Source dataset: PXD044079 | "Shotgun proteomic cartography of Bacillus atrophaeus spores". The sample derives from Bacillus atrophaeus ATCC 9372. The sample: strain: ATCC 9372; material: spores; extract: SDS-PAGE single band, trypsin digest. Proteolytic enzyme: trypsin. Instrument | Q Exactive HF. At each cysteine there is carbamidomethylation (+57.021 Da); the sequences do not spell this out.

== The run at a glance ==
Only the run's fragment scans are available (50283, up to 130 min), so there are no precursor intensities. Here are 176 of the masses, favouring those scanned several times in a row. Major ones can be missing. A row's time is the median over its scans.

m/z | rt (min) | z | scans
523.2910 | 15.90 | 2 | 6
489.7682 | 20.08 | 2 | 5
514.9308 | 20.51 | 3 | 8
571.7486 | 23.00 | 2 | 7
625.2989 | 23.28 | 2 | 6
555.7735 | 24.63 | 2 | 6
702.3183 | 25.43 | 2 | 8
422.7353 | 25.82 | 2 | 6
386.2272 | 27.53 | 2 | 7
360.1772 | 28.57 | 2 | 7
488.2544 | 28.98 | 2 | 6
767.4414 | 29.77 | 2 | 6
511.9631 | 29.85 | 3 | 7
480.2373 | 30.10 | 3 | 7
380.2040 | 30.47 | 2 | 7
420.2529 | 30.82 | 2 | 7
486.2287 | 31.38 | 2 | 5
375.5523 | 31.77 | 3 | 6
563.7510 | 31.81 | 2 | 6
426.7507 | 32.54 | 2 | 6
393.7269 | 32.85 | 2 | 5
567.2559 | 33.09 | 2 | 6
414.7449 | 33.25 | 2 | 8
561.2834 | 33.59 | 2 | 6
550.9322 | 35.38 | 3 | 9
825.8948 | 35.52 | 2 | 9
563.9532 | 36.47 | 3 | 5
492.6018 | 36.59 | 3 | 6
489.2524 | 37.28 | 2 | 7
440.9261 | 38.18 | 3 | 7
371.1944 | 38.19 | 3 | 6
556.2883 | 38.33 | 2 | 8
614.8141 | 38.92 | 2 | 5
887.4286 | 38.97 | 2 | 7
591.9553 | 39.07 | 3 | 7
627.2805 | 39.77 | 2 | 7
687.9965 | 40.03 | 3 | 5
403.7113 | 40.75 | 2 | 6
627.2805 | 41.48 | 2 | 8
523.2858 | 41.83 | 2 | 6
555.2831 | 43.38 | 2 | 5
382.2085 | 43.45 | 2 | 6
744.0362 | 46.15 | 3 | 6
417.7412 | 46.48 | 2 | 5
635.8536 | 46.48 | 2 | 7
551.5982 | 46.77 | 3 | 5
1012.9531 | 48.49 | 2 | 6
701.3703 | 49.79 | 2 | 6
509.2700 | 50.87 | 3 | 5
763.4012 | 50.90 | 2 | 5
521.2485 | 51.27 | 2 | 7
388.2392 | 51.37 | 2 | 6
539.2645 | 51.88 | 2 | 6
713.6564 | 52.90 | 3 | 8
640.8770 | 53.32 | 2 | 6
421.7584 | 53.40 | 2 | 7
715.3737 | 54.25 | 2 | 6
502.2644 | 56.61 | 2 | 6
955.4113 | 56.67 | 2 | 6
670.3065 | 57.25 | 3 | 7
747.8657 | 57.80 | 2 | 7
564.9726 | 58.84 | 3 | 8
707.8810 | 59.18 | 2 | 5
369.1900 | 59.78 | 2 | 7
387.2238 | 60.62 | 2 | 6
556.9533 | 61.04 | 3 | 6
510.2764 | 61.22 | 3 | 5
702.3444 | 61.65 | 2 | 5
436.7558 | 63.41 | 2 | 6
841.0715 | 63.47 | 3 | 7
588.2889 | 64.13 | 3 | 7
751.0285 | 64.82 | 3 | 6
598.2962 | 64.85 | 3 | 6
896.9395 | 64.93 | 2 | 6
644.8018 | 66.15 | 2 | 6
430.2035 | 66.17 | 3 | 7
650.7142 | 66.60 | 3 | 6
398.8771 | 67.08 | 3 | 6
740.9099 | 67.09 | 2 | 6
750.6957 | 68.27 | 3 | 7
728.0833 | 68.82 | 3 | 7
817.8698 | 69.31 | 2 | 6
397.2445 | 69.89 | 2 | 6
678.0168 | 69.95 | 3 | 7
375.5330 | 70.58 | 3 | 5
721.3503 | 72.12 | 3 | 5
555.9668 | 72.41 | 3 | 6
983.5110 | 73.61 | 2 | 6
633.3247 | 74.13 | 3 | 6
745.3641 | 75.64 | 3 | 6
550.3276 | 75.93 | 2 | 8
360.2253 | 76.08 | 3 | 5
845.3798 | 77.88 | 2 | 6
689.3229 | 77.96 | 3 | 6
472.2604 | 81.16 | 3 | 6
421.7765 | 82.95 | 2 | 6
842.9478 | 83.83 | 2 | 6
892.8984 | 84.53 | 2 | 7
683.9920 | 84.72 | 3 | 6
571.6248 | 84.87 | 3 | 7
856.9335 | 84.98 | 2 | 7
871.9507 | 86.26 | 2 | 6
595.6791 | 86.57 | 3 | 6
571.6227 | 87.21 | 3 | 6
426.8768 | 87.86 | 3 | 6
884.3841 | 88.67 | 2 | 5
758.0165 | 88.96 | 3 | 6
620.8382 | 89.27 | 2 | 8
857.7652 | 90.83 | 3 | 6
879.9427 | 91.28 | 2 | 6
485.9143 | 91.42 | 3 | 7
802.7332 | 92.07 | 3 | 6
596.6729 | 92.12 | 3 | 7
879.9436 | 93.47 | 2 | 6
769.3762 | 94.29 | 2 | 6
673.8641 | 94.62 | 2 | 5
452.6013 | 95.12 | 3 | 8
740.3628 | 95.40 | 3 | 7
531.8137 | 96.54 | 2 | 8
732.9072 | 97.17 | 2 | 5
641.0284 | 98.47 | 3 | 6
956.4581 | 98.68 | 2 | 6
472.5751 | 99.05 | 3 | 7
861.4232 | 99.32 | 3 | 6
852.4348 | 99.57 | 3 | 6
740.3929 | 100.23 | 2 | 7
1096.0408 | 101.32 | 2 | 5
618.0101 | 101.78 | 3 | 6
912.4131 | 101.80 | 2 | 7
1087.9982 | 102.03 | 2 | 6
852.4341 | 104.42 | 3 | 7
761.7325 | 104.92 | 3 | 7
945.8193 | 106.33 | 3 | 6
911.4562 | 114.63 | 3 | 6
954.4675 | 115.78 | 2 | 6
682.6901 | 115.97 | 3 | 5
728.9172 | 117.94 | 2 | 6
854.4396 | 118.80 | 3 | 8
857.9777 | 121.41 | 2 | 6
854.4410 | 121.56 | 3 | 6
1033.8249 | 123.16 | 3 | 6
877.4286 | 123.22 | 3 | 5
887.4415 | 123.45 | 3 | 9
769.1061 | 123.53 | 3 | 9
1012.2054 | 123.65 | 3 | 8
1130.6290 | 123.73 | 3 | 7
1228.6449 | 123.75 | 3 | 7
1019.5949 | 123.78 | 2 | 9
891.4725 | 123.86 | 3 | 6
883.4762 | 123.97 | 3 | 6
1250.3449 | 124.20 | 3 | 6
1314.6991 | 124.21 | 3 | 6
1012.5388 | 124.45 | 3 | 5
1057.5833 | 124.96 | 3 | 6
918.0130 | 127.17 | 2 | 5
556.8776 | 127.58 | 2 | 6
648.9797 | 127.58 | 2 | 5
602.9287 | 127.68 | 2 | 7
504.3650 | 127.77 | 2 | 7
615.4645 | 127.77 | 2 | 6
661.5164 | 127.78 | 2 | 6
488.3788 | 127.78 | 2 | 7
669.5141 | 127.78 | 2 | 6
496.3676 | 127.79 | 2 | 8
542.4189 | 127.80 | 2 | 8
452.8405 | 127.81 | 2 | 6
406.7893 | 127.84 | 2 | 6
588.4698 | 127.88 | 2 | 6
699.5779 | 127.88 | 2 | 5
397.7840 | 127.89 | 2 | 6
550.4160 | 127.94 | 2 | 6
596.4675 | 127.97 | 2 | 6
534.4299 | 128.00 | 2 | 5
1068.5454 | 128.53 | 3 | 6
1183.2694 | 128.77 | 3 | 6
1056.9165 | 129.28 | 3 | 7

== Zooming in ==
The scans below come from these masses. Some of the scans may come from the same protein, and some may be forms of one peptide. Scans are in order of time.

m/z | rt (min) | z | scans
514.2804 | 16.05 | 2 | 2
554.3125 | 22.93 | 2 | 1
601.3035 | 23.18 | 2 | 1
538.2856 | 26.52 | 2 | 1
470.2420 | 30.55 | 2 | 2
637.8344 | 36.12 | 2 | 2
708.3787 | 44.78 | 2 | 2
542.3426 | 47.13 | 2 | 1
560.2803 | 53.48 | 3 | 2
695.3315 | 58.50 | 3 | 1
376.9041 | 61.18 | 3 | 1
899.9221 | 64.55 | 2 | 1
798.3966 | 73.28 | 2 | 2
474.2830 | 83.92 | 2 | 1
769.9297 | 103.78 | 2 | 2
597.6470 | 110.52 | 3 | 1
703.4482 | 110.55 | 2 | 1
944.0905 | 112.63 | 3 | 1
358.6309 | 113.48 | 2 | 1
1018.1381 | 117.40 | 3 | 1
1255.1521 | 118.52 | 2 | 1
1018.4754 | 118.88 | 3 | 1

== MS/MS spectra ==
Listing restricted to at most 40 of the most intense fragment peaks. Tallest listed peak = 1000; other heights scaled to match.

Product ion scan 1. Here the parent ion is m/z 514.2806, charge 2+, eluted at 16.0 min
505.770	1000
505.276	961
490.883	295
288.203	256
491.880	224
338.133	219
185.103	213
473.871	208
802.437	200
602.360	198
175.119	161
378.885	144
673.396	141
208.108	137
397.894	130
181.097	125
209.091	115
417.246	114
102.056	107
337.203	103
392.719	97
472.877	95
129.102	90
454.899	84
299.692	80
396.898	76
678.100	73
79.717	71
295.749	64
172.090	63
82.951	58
Plausible peptides:
1. QPEAGKELR	0.99
Protein: ATP synthase subunit c (atpE, A0ABM5M218)
Fragment ions: y1 175.12, y2 288.20, y3 417.25, y5 602.36, y6 673.40, y6^2 337.20, y7 802.44, y7-H2O^2 392.72, b2-H2O 208.11, b2-NH3 209.09, b3-NH3 338.13, prec-H2O^2 505.28, prec-NH3^2 505.77, Imm-E 102.06

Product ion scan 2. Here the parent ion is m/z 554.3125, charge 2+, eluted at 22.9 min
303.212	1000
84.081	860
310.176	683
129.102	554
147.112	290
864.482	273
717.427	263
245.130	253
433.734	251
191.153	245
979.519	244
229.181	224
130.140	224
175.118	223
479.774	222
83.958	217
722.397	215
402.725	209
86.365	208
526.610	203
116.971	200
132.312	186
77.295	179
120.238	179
Plausible peptides:
1. KDFTVVDKR	0.95
Protein: (P)ppGpp synthetase (BATR1942_03445, A0ABM5LUX4)
Fragment ions: y1 175.12, y2 303.21, y6 717.43, y7 864.48, y8 979.52, Imm-K-NH3 84.08

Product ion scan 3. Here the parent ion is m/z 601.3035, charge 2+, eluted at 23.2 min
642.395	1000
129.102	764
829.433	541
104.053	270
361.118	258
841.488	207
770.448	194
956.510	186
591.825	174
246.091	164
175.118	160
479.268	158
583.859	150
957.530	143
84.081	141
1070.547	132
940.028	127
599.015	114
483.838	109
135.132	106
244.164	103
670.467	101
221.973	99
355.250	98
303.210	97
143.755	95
Plausible peptides:
1. MNDAQPLEKR	0.99
Protein: Protein-arginine kinase (mcsB, A0ABM5M3K4)
Fragment ions: y1 175.12, y2 303.21, y5 642.40, y6 770.45, y7 841.49, y8 956.51, y9 1070.55, b2 246.09, b3 361.12, Imm-K-NH3 84.08, Imm-M 104.05

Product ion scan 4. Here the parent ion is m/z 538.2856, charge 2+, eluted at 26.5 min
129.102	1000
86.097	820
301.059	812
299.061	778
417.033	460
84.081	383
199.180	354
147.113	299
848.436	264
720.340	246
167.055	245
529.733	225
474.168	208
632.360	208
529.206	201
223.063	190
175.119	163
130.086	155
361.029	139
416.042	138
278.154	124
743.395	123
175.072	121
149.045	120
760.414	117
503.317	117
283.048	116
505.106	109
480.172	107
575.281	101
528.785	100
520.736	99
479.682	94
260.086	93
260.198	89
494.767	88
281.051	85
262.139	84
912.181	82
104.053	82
Plausible peptides:
1. SDLQEIKDK	0.99
Protein: Lipoprotein (BATR1942_14510, A0ABN3ZF54)
Fragment ions: y1 147.11, y2 262.14, y4 503.32, y5 632.36, y6 760.41, y8^2 494.77, y1-H2O 129.10, y1-NH3 130.09, y6-NH3 743.40, a2 175.07, Imm-K-NH3 84.08, Imm-L/I 86.10

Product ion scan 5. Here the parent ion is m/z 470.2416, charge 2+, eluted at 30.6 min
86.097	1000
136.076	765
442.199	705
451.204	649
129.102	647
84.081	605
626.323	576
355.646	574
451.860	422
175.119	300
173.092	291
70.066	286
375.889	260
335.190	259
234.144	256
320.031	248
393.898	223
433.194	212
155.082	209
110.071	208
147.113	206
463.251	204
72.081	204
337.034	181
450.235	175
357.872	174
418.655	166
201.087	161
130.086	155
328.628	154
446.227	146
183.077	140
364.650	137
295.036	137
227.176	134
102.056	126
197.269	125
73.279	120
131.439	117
Plausible peptides:
1. EALYQTSK	0.99
Protein: Protein-arginine kinase (mcsB, A0ABM5M3K4)
Fragment ions: y1 147.11, y2 234.14, y3 335.19, y4 463.25, y5 626.32, b2 201.09, y1-H2O 129.10, y1-NH3 130.09, y4-NH3 446.23, b2-H2O 183.08, a1 102.06, a2 173.09, Imm-K-NH3 84.08, Imm-L/I 86.10, Imm-Y 136.08

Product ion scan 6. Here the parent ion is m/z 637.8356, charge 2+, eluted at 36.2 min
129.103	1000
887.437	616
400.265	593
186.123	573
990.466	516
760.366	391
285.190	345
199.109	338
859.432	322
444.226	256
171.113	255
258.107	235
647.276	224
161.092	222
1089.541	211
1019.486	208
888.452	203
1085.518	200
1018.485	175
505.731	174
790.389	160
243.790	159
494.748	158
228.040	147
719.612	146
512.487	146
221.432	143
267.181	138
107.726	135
Plausible peptides:
1. GKVMVICENPK	0.99
Protein: Large ribosomal subunit protein bL36 (rpmJ, A0ABM5M3Q4)
Fragment ions: y5 647.28, y6 760.37, y7 859.43, y8 990.47, y9 1089.54, b2 186.12, b3 285.19, y1-H2O 129.10, b3-H2O 267.18

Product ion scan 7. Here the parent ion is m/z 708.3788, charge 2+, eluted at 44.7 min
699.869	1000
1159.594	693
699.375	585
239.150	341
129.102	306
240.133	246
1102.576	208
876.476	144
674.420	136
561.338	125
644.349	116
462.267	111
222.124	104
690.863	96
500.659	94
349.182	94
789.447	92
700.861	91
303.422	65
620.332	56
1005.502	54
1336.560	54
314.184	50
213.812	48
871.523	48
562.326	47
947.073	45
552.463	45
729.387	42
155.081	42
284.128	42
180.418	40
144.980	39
Plausible peptides:
1. QKGPESDIVLSSR	0.99
Protein: Protein-arginine kinase (mcsB, A0ABM5M3K4)
Fragment ions: y3 349.18, y4 462.27, y5 561.34, y6 674.42, y7 789.45, y8 876.48, y10 1102.58, y11 1159.59, y12^2 644.35, b3 314.18, b2-H2O 239.15, b2-NH3 240.13, prec-H2O^2 699.38, prec-NH3^2 699.87, internal GP 155.08

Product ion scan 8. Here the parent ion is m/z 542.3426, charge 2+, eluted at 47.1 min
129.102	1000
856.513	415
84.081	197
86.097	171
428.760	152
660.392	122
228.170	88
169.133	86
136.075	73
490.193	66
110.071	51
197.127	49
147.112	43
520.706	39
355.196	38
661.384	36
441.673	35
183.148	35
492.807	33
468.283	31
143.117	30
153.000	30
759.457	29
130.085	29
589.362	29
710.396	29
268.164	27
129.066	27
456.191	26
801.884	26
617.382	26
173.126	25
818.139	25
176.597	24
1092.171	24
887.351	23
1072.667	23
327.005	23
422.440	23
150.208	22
Plausible peptides:
1. VKPVASILEK	0.99
Protein: (P)ppGpp synthetase (BATR1942_03445, A0ABM5LUX4)
Fragment ions: y1 147.11, y6 660.39, y7 759.46, y8 856.51, y8^2 428.76, y9^2 492.81, b2 228.17, y1-H2O 129.10, y1-NH3 130.09, internal PVA 268.16, internal PVAS 355.20, internal PVASI 468.28, Imm-K-NH3 84.08, Imm-L/I 86.10

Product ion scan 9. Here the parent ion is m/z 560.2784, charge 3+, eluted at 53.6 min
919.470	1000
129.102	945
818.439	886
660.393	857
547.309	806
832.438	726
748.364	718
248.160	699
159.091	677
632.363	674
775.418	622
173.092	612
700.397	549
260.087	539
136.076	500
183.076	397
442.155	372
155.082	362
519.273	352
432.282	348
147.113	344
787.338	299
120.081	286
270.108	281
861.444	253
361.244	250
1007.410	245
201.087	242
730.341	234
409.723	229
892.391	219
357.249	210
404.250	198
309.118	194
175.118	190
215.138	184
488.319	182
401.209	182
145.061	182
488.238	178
Plausible peptides:
1. HHNVYNVDPDLVTR	0.90
Protein: Lipoprotein (BATR1942_14510, A0ABN3ZF54)
Fragment ions: y1 175.12, y4 488.32, y6 700.40, b4 488.24, Imm-Y 136.08

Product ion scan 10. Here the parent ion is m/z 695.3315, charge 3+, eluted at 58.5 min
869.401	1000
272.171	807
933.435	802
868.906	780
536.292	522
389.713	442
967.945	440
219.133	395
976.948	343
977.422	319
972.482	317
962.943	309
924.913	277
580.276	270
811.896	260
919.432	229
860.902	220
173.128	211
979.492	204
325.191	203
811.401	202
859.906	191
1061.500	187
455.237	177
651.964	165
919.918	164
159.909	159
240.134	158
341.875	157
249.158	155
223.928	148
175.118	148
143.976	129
Plausible peptides:
1. ERLHLEMNANRQEDESI	0.99
Protein: Protein-arginine kinase (mcsB, A0ABM5M3K4)
Fragment ions: y2 219.13, y9 1061.50, b4 536.29, b5^2 325.19, b6^2 389.71, b7^2 455.24, b13^2 811.40, b14^2 868.91, b15^2 933.44, b16^2 976.95, b14-H2O^2 859.91, b15-NH3^2 924.91, b16-H2O^2 967.95, b13^2 13C 811.90, b14^2 13C 869.40

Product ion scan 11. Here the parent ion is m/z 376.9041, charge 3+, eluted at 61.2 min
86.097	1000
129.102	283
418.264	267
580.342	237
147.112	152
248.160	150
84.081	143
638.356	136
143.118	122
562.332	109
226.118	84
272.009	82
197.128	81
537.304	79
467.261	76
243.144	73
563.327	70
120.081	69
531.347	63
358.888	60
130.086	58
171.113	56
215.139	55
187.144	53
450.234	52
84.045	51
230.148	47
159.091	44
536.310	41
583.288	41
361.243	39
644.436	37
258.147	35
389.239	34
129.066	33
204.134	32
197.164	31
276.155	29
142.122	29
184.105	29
Plausible peptides:
1. EINKLIGLTK	0.99
Protein: SsrA-binding protein (smpB, A0ABM5M134)
Fragment ions: y1 147.11, y2 248.16, y3 361.24, y4 418.26, y5 531.35, y6 644.44, b4^2 243.14, y1-H2O 129.10, y1-NH3 130.09, y2-H2O 230.15, b4-H2O 467.26, b5-H2O 580.34, a2 215.14, internal IG-CO 143.12, internal IG 171.11, Imm-E-H2O 84.05, Imm-K-NH3 84.08, Imm-L/I 86.10

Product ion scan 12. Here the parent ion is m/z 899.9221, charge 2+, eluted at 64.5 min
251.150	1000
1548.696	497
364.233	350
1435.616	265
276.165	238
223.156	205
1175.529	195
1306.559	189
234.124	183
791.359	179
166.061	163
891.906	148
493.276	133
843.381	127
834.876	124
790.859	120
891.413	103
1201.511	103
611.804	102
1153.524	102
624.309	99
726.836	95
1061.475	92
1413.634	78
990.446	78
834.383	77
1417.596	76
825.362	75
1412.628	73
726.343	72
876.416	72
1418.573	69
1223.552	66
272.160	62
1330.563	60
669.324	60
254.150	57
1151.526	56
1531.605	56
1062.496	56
Relative to scan 10, this peptide measures about 285.14 Da lighter. Moved by the same mass, divided by the ion's charge: scan 10's b4 to 251.15 (b2 here), b14^2 to 726.34 (b12^2 here), b15^2 to 790.86 (b13^2 here), b16^2 to 834.38 (b14^2 here).
Plausible peptides:
1. LHLEMNANRQEDESI	0.99
Protein: Protein-arginine kinase (mcsB, A0ABM5M3K4)
Fragment ions: y7 876.42, y8 990.45, y9 1061.48, y10 1175.53, y11 1306.56, y12 1435.62, y13 1548.70, y14^2 843.38, b2 251.15, b3 364.23, b4 493.28, b5 624.31, b12^2 726.34, b13^2 790.86, b14^2 834.38, y12-H2O 1417.60, y12-NH3 1418.57, y14-NH3^2 834.88, b9-NH3 1062.50, b14-H2O^2 825.36, a2 223.16, prec-NH3^2 891.41, b13^2 13C 791.36

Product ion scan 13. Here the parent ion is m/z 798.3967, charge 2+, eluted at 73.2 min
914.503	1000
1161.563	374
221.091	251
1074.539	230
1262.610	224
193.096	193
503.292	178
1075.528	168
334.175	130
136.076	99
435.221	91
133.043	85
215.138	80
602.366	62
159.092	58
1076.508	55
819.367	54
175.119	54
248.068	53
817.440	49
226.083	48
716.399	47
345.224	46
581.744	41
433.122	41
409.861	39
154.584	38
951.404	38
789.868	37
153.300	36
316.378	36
Plausible peptides:
1. GYLTSCPTNVGTGLR	0.99
Protein: Protein-arginine kinase (mcsB, A0ABM5M3K4)
Fragment ions: y1 175.12, y3 345.22, y5 503.29, y6 602.37, y7 716.40, y9 914.50, y10 1074.54, y11 1161.56, y12 1262.61, b2 221.09, b3 334.18, b4 435.22, a2 193.10, internal LT 215.14, internal SC 248.07, Imm-C(cam) 133.04, Imm-Y 136.08

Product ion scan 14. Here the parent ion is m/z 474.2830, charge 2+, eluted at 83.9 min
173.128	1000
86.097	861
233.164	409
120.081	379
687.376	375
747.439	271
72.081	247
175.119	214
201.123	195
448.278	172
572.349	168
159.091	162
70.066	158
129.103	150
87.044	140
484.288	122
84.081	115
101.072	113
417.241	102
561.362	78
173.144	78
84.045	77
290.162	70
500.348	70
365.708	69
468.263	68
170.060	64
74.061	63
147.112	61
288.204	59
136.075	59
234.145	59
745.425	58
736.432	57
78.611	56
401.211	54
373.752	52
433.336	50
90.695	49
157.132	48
Plausible peptides:
1. TVWITLSK	0.99
Protein: Transcriptional regulator (MarR family) protein (BATR1942_16740, A0ABM5M2I0)
Fragment ions: y1 147.11, y2 234.15, y4 448.28, y5 561.36, y6 747.44, b2 201.12, y1-H2O 129.10, y6-NH3^2 365.71, a1 74.06, a2 173.13, Imm-V 72.08, Imm-K-NH3 84.08, Imm-L/I 86.10, Imm-W 159.09

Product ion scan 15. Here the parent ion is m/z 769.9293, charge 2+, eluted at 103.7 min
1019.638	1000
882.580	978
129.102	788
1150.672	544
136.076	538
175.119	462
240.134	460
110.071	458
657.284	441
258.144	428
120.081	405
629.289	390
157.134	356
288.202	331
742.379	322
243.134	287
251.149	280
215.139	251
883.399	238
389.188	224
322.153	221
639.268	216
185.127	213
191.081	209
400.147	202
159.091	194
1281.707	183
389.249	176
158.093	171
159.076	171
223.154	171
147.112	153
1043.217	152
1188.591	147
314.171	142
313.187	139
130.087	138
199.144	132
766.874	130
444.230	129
Plausible peptides:
1. ASVMMHLPALVLTR	0.98
Protein: Protein-arginine kinase (mcsB, A0ABM5M3K4)
Fragment ions: y1 175.12, y3 389.25, y8 882.58, y9 1019.64, y10 1150.67, y11 1281.71, b2 159.08, b3 258.14, b4 389.19, b6 657.28, y1-NH3 158.09, b3-H2O 240.13, b6-H2O 639.27, a6 629.29, internal AL-CO 157.13, internal AL 185.13, internal LT 215.14, internal HL-CO 223.15, internal HL 251.15, internal MMH 400.15, Imm-H 110.07

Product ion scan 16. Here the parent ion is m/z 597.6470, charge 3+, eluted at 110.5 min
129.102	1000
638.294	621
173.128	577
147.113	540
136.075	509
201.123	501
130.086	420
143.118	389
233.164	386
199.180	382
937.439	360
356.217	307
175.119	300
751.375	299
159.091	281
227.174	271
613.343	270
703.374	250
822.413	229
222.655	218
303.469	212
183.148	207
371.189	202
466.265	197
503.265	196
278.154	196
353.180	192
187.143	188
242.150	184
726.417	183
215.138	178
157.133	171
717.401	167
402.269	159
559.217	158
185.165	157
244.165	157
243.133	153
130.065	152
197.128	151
Plausible peptides:
1. SLKHFIQDALSSWMK	0.99
Protein: Protein-arginine kinase (mcsB, A0ABM5M3K4)
Fragment ions: y1 147.11, y2 278.15, y5 638.29, y6 751.38, y7 822.41, y8 937.44, b2 201.12, b5 613.34, y1-H2O 129.10, y1-NH3 130.09, a2 173.13, Imm-W 159.09

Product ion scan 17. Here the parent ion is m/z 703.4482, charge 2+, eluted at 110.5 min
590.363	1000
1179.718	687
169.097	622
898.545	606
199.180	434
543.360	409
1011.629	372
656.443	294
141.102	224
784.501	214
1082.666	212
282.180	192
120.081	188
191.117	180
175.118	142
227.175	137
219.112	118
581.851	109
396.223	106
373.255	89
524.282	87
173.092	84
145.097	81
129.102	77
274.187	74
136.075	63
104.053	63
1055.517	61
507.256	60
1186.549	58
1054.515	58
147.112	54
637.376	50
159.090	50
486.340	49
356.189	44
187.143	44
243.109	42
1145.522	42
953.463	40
Plausible peptides:
1. IIPAINQLGLVVR	0.99
Protein: Protein-arginine kinase (mcsB, A0ABM5M3K4)
Fragment ions: y1 175.12, y2 274.19, y3 373.26, y4 486.34, y5 543.36, y6 656.44, y7 784.50, y8 898.55, y9 1011.63, y10 1082.67, y11 1179.72, y11^2 590.36, b2 227.18, y11-NH3^2 581.85, a2 199.18, internal PA-CO 141.10, internal PA 169.10, internal NQ 243.11, internal IPA 282.18, internal INQ 356.19, internal PAIN 396.22, internal PAINQ 524.28

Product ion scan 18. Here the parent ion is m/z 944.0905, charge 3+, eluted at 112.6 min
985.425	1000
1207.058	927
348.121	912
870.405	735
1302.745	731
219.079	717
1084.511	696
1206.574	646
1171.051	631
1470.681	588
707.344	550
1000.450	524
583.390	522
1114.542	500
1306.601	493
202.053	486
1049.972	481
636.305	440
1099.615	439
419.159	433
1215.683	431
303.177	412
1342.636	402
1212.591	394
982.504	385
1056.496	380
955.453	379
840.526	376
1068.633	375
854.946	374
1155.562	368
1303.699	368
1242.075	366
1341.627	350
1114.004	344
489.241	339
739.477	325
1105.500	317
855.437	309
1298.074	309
Plausible peptides:
1. AM[+15.9949]EAANQVDDWIEEKVDYAFGEQR	0.99
Protein: Protein-arginine kinase (mcsB, A0ABM5M3K4)
Fragment ions: y2 303.18, y4 489.24, y5 636.31, y6 707.34, y7 870.41, y8 985.43, y9 1084.51, y10 1212.59, y11 1341.63, y12 1470.68, y16^2 1000.45, y17^2 1049.97, y18^2 1114.00, y19^2 1171.05, y20^2 1206.57, y21^2 1242.08, y22^2 1306.60, b2 219.08, b3 348.12, b4 419.16, y18-NH3^2 1105.50, y22-NH3^2 1298.07, y11 13C 1342.64
Further peaks fit a co-eluting peptide: TGGGVDVSFEVTGVPVVLR (2+), giving y5 583.39, y7 739.48, y8 840.53, y10 1068.63

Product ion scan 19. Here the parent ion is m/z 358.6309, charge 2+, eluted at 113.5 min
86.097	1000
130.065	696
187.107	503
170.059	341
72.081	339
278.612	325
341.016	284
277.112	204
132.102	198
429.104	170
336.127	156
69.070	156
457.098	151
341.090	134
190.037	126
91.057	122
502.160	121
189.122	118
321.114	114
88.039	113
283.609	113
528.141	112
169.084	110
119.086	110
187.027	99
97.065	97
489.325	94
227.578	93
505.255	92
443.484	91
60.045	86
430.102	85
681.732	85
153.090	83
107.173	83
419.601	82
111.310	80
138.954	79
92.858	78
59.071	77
Plausible peptides: none found

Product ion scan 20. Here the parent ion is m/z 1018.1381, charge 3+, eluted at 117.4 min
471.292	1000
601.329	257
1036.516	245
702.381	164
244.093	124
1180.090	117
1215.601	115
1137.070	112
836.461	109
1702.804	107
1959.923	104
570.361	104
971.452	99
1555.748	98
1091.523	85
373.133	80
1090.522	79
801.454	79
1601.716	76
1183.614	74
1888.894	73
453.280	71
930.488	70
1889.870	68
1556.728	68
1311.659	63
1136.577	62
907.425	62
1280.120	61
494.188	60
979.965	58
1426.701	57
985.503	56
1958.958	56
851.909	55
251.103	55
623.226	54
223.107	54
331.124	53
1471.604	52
Plausible peptides:
1. YSNEEASSIIQQFEDQFAEHEVPGIGK	0.90
Protein: Protein-arginine kinase (mcsB, A0ABM5M3K4)
Fragment ions: y5 471.29, y6 570.36, y8 836.46, y11 1183.61, y12 1311.66, y13 1426.70, y14 1555.75, y15 1702.80, y15^2 851.91, y17^2 979.97, y18^2 1036.52, y20^2 1136.58, y21^2 1180.09, y22^2 1215.60, y23^2 1280.12, b2 251.10, b4 494.19, b5 623.23, y16-NH3^2 907.43, y17-NH3^2 971.45, a2 223.11, internal NE 244.09, internal SNE 331.12, internal NEE 373.13, y20^2 13C 1137.07

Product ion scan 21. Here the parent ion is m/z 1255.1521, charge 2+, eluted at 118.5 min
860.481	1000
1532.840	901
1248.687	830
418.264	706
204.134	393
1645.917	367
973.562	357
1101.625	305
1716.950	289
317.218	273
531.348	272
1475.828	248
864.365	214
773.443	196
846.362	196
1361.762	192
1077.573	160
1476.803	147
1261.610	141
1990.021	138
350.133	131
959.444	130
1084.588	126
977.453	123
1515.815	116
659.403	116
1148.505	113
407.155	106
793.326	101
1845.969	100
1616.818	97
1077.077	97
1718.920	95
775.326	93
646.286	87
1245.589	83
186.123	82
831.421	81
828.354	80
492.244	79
Plausible peptides:
1. GIYGEGSEALGNIFQISNQITLGK	0.99
Protein: Protein-arginine kinase (mcsB, A0ABM5M3K4)
Fragment ions: y2 204.13, y3 317.22, y4 418.26, y5 531.35, y6 659.40, y7 773.44, y8 860.48, y9 973.56, y10 1101.63, y11 1248.69, y12 1361.76, y13 1475.83, y14 1532.84, y15 1645.92, y16 1716.95, y17 1845.97, y19 1990.02, b8 793.33, b9 864.37, b10 977.45, b12 1148.51, b13 1261.61, y2-H2O 186.12, y10-NH3 1084.59, y14-NH3 1515.82, b7-H2O 646.29, b8-H2O 775.33, b9-H2O 846.36, b10-H2O 959.44, internal YGE 350.13, internal YGEG 407.16

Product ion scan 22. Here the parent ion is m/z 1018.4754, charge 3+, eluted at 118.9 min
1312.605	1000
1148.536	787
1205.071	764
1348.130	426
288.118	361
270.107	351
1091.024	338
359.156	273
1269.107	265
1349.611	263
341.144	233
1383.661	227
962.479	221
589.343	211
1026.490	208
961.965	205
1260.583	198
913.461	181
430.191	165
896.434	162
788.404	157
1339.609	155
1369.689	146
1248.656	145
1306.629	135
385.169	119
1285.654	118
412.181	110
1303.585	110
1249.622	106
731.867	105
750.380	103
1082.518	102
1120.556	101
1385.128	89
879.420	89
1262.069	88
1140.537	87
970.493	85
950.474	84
Plausible peptides:
1. ASEAASQLDEEMSEIRGEIQEAQAAFSR	0.99
Protein: (P)ppGpp synthetase (BATR1942_03445, A0ABM5LUX4)
Fragment ions: y7 750.38, y8 879.42, y10 1120.56, y11 1249.62, y12 1306.63, y13^2 731.87, y14^2 788.40, y17^2 961.97, y18^2 1026.49, y19^2 1091.02, y20^2 1148.54, y21^2 1205.07, y22^2 1269.11, y23^2 1312.61, y24^2 1348.13, y25^2 1383.66, b3 288.12, b4 359.16, b5 430.19, y19-NH3^2 1082.52, y22-NH3^2 1260.58, y24-NH3^2 1339.61, b3-H2O 270.11, b4-H2O 341.14, b5-H2O 412.18

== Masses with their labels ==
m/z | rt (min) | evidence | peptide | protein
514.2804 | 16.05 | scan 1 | QPEAGKELR | atpE
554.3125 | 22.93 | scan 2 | KDFTVVDKR | (P)ppGpp synthetase (A0ABM5LUX4)
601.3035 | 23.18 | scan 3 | MNDAQPLEKR | mcsB
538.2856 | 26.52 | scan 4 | SDLQEIKDK | Lipoprotein (A0ABN3ZF54)
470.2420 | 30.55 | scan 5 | EALYQTSK | mcsB
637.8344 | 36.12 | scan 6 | GKVMVICENPK | rpmJ
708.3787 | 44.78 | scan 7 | QKGPESDIVLSSR | mcsB
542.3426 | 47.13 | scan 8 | VKPVASILEK | (P)ppGpp synthetase (A0ABM5LUX4)
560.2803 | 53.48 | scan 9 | HHNVYNVDPDLVTR | Lipoprotein (A0ABN3ZF54)
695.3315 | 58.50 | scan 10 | ERLHLEMNANRQEDESI | mcsB
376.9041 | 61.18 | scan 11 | EINKLIGLTK | smpB
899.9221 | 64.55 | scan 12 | LHLEMNANRQEDESI | mcsB
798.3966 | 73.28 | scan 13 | GYLTSCPTNVGTGLR | mcsB
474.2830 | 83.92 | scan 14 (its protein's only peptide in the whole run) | TVWITLSK | Transcriptional regulator (MarR family) protein (A0ABM5M2I0) (rests on one peptide)
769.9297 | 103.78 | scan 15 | ASVMMHLPALVLTR | mcsB
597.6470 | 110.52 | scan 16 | SLKHFIQDALSSWMK | mcsB
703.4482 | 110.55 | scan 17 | IIPAINQLGLVVR | mcsB
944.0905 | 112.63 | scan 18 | AM[+15.9949]EAANQVDDWIEEKVDYAFGEQR | mcsB
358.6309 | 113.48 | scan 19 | not assigned | -
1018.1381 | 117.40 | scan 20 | YSNEEASSIIQQFEDQFAEHEVPGIGK | mcsB
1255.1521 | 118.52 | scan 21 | GIYGEGSEALGNIFQISNQITLGK | mcsB
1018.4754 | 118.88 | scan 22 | ASEAASQLDEEMSEIRGEIQEAQAAFSR | (P)ppGpp synthetase (A0ABM5LUX4)

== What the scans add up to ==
- Scans 2, 8 and 22: 3 peptides of (P)ppGpp synthetase (BATR1942_03445, A0ABM5LUX4). These scans cover residues 47-56, 97-105 and 176-203 of its 211 residues.
- Scans 3, 5, 7, 10, 12, 13, 15, 16, 17, 18, 20 and 21: 12 peptides of Protein-arginine kinase (mcsB, A0ABM5M3K4). These scans cover residues 2-29, 45-71, 77-86, 138-190, 195-231, 256-263 and 347-363 of its 363 residues.
- Scans 4 and 9: 2 peptides of Lipoprotein (BATR1942_14510, A0ABN3ZF54). These scans cover residues 182-190 and 281-294 of its 317 residues.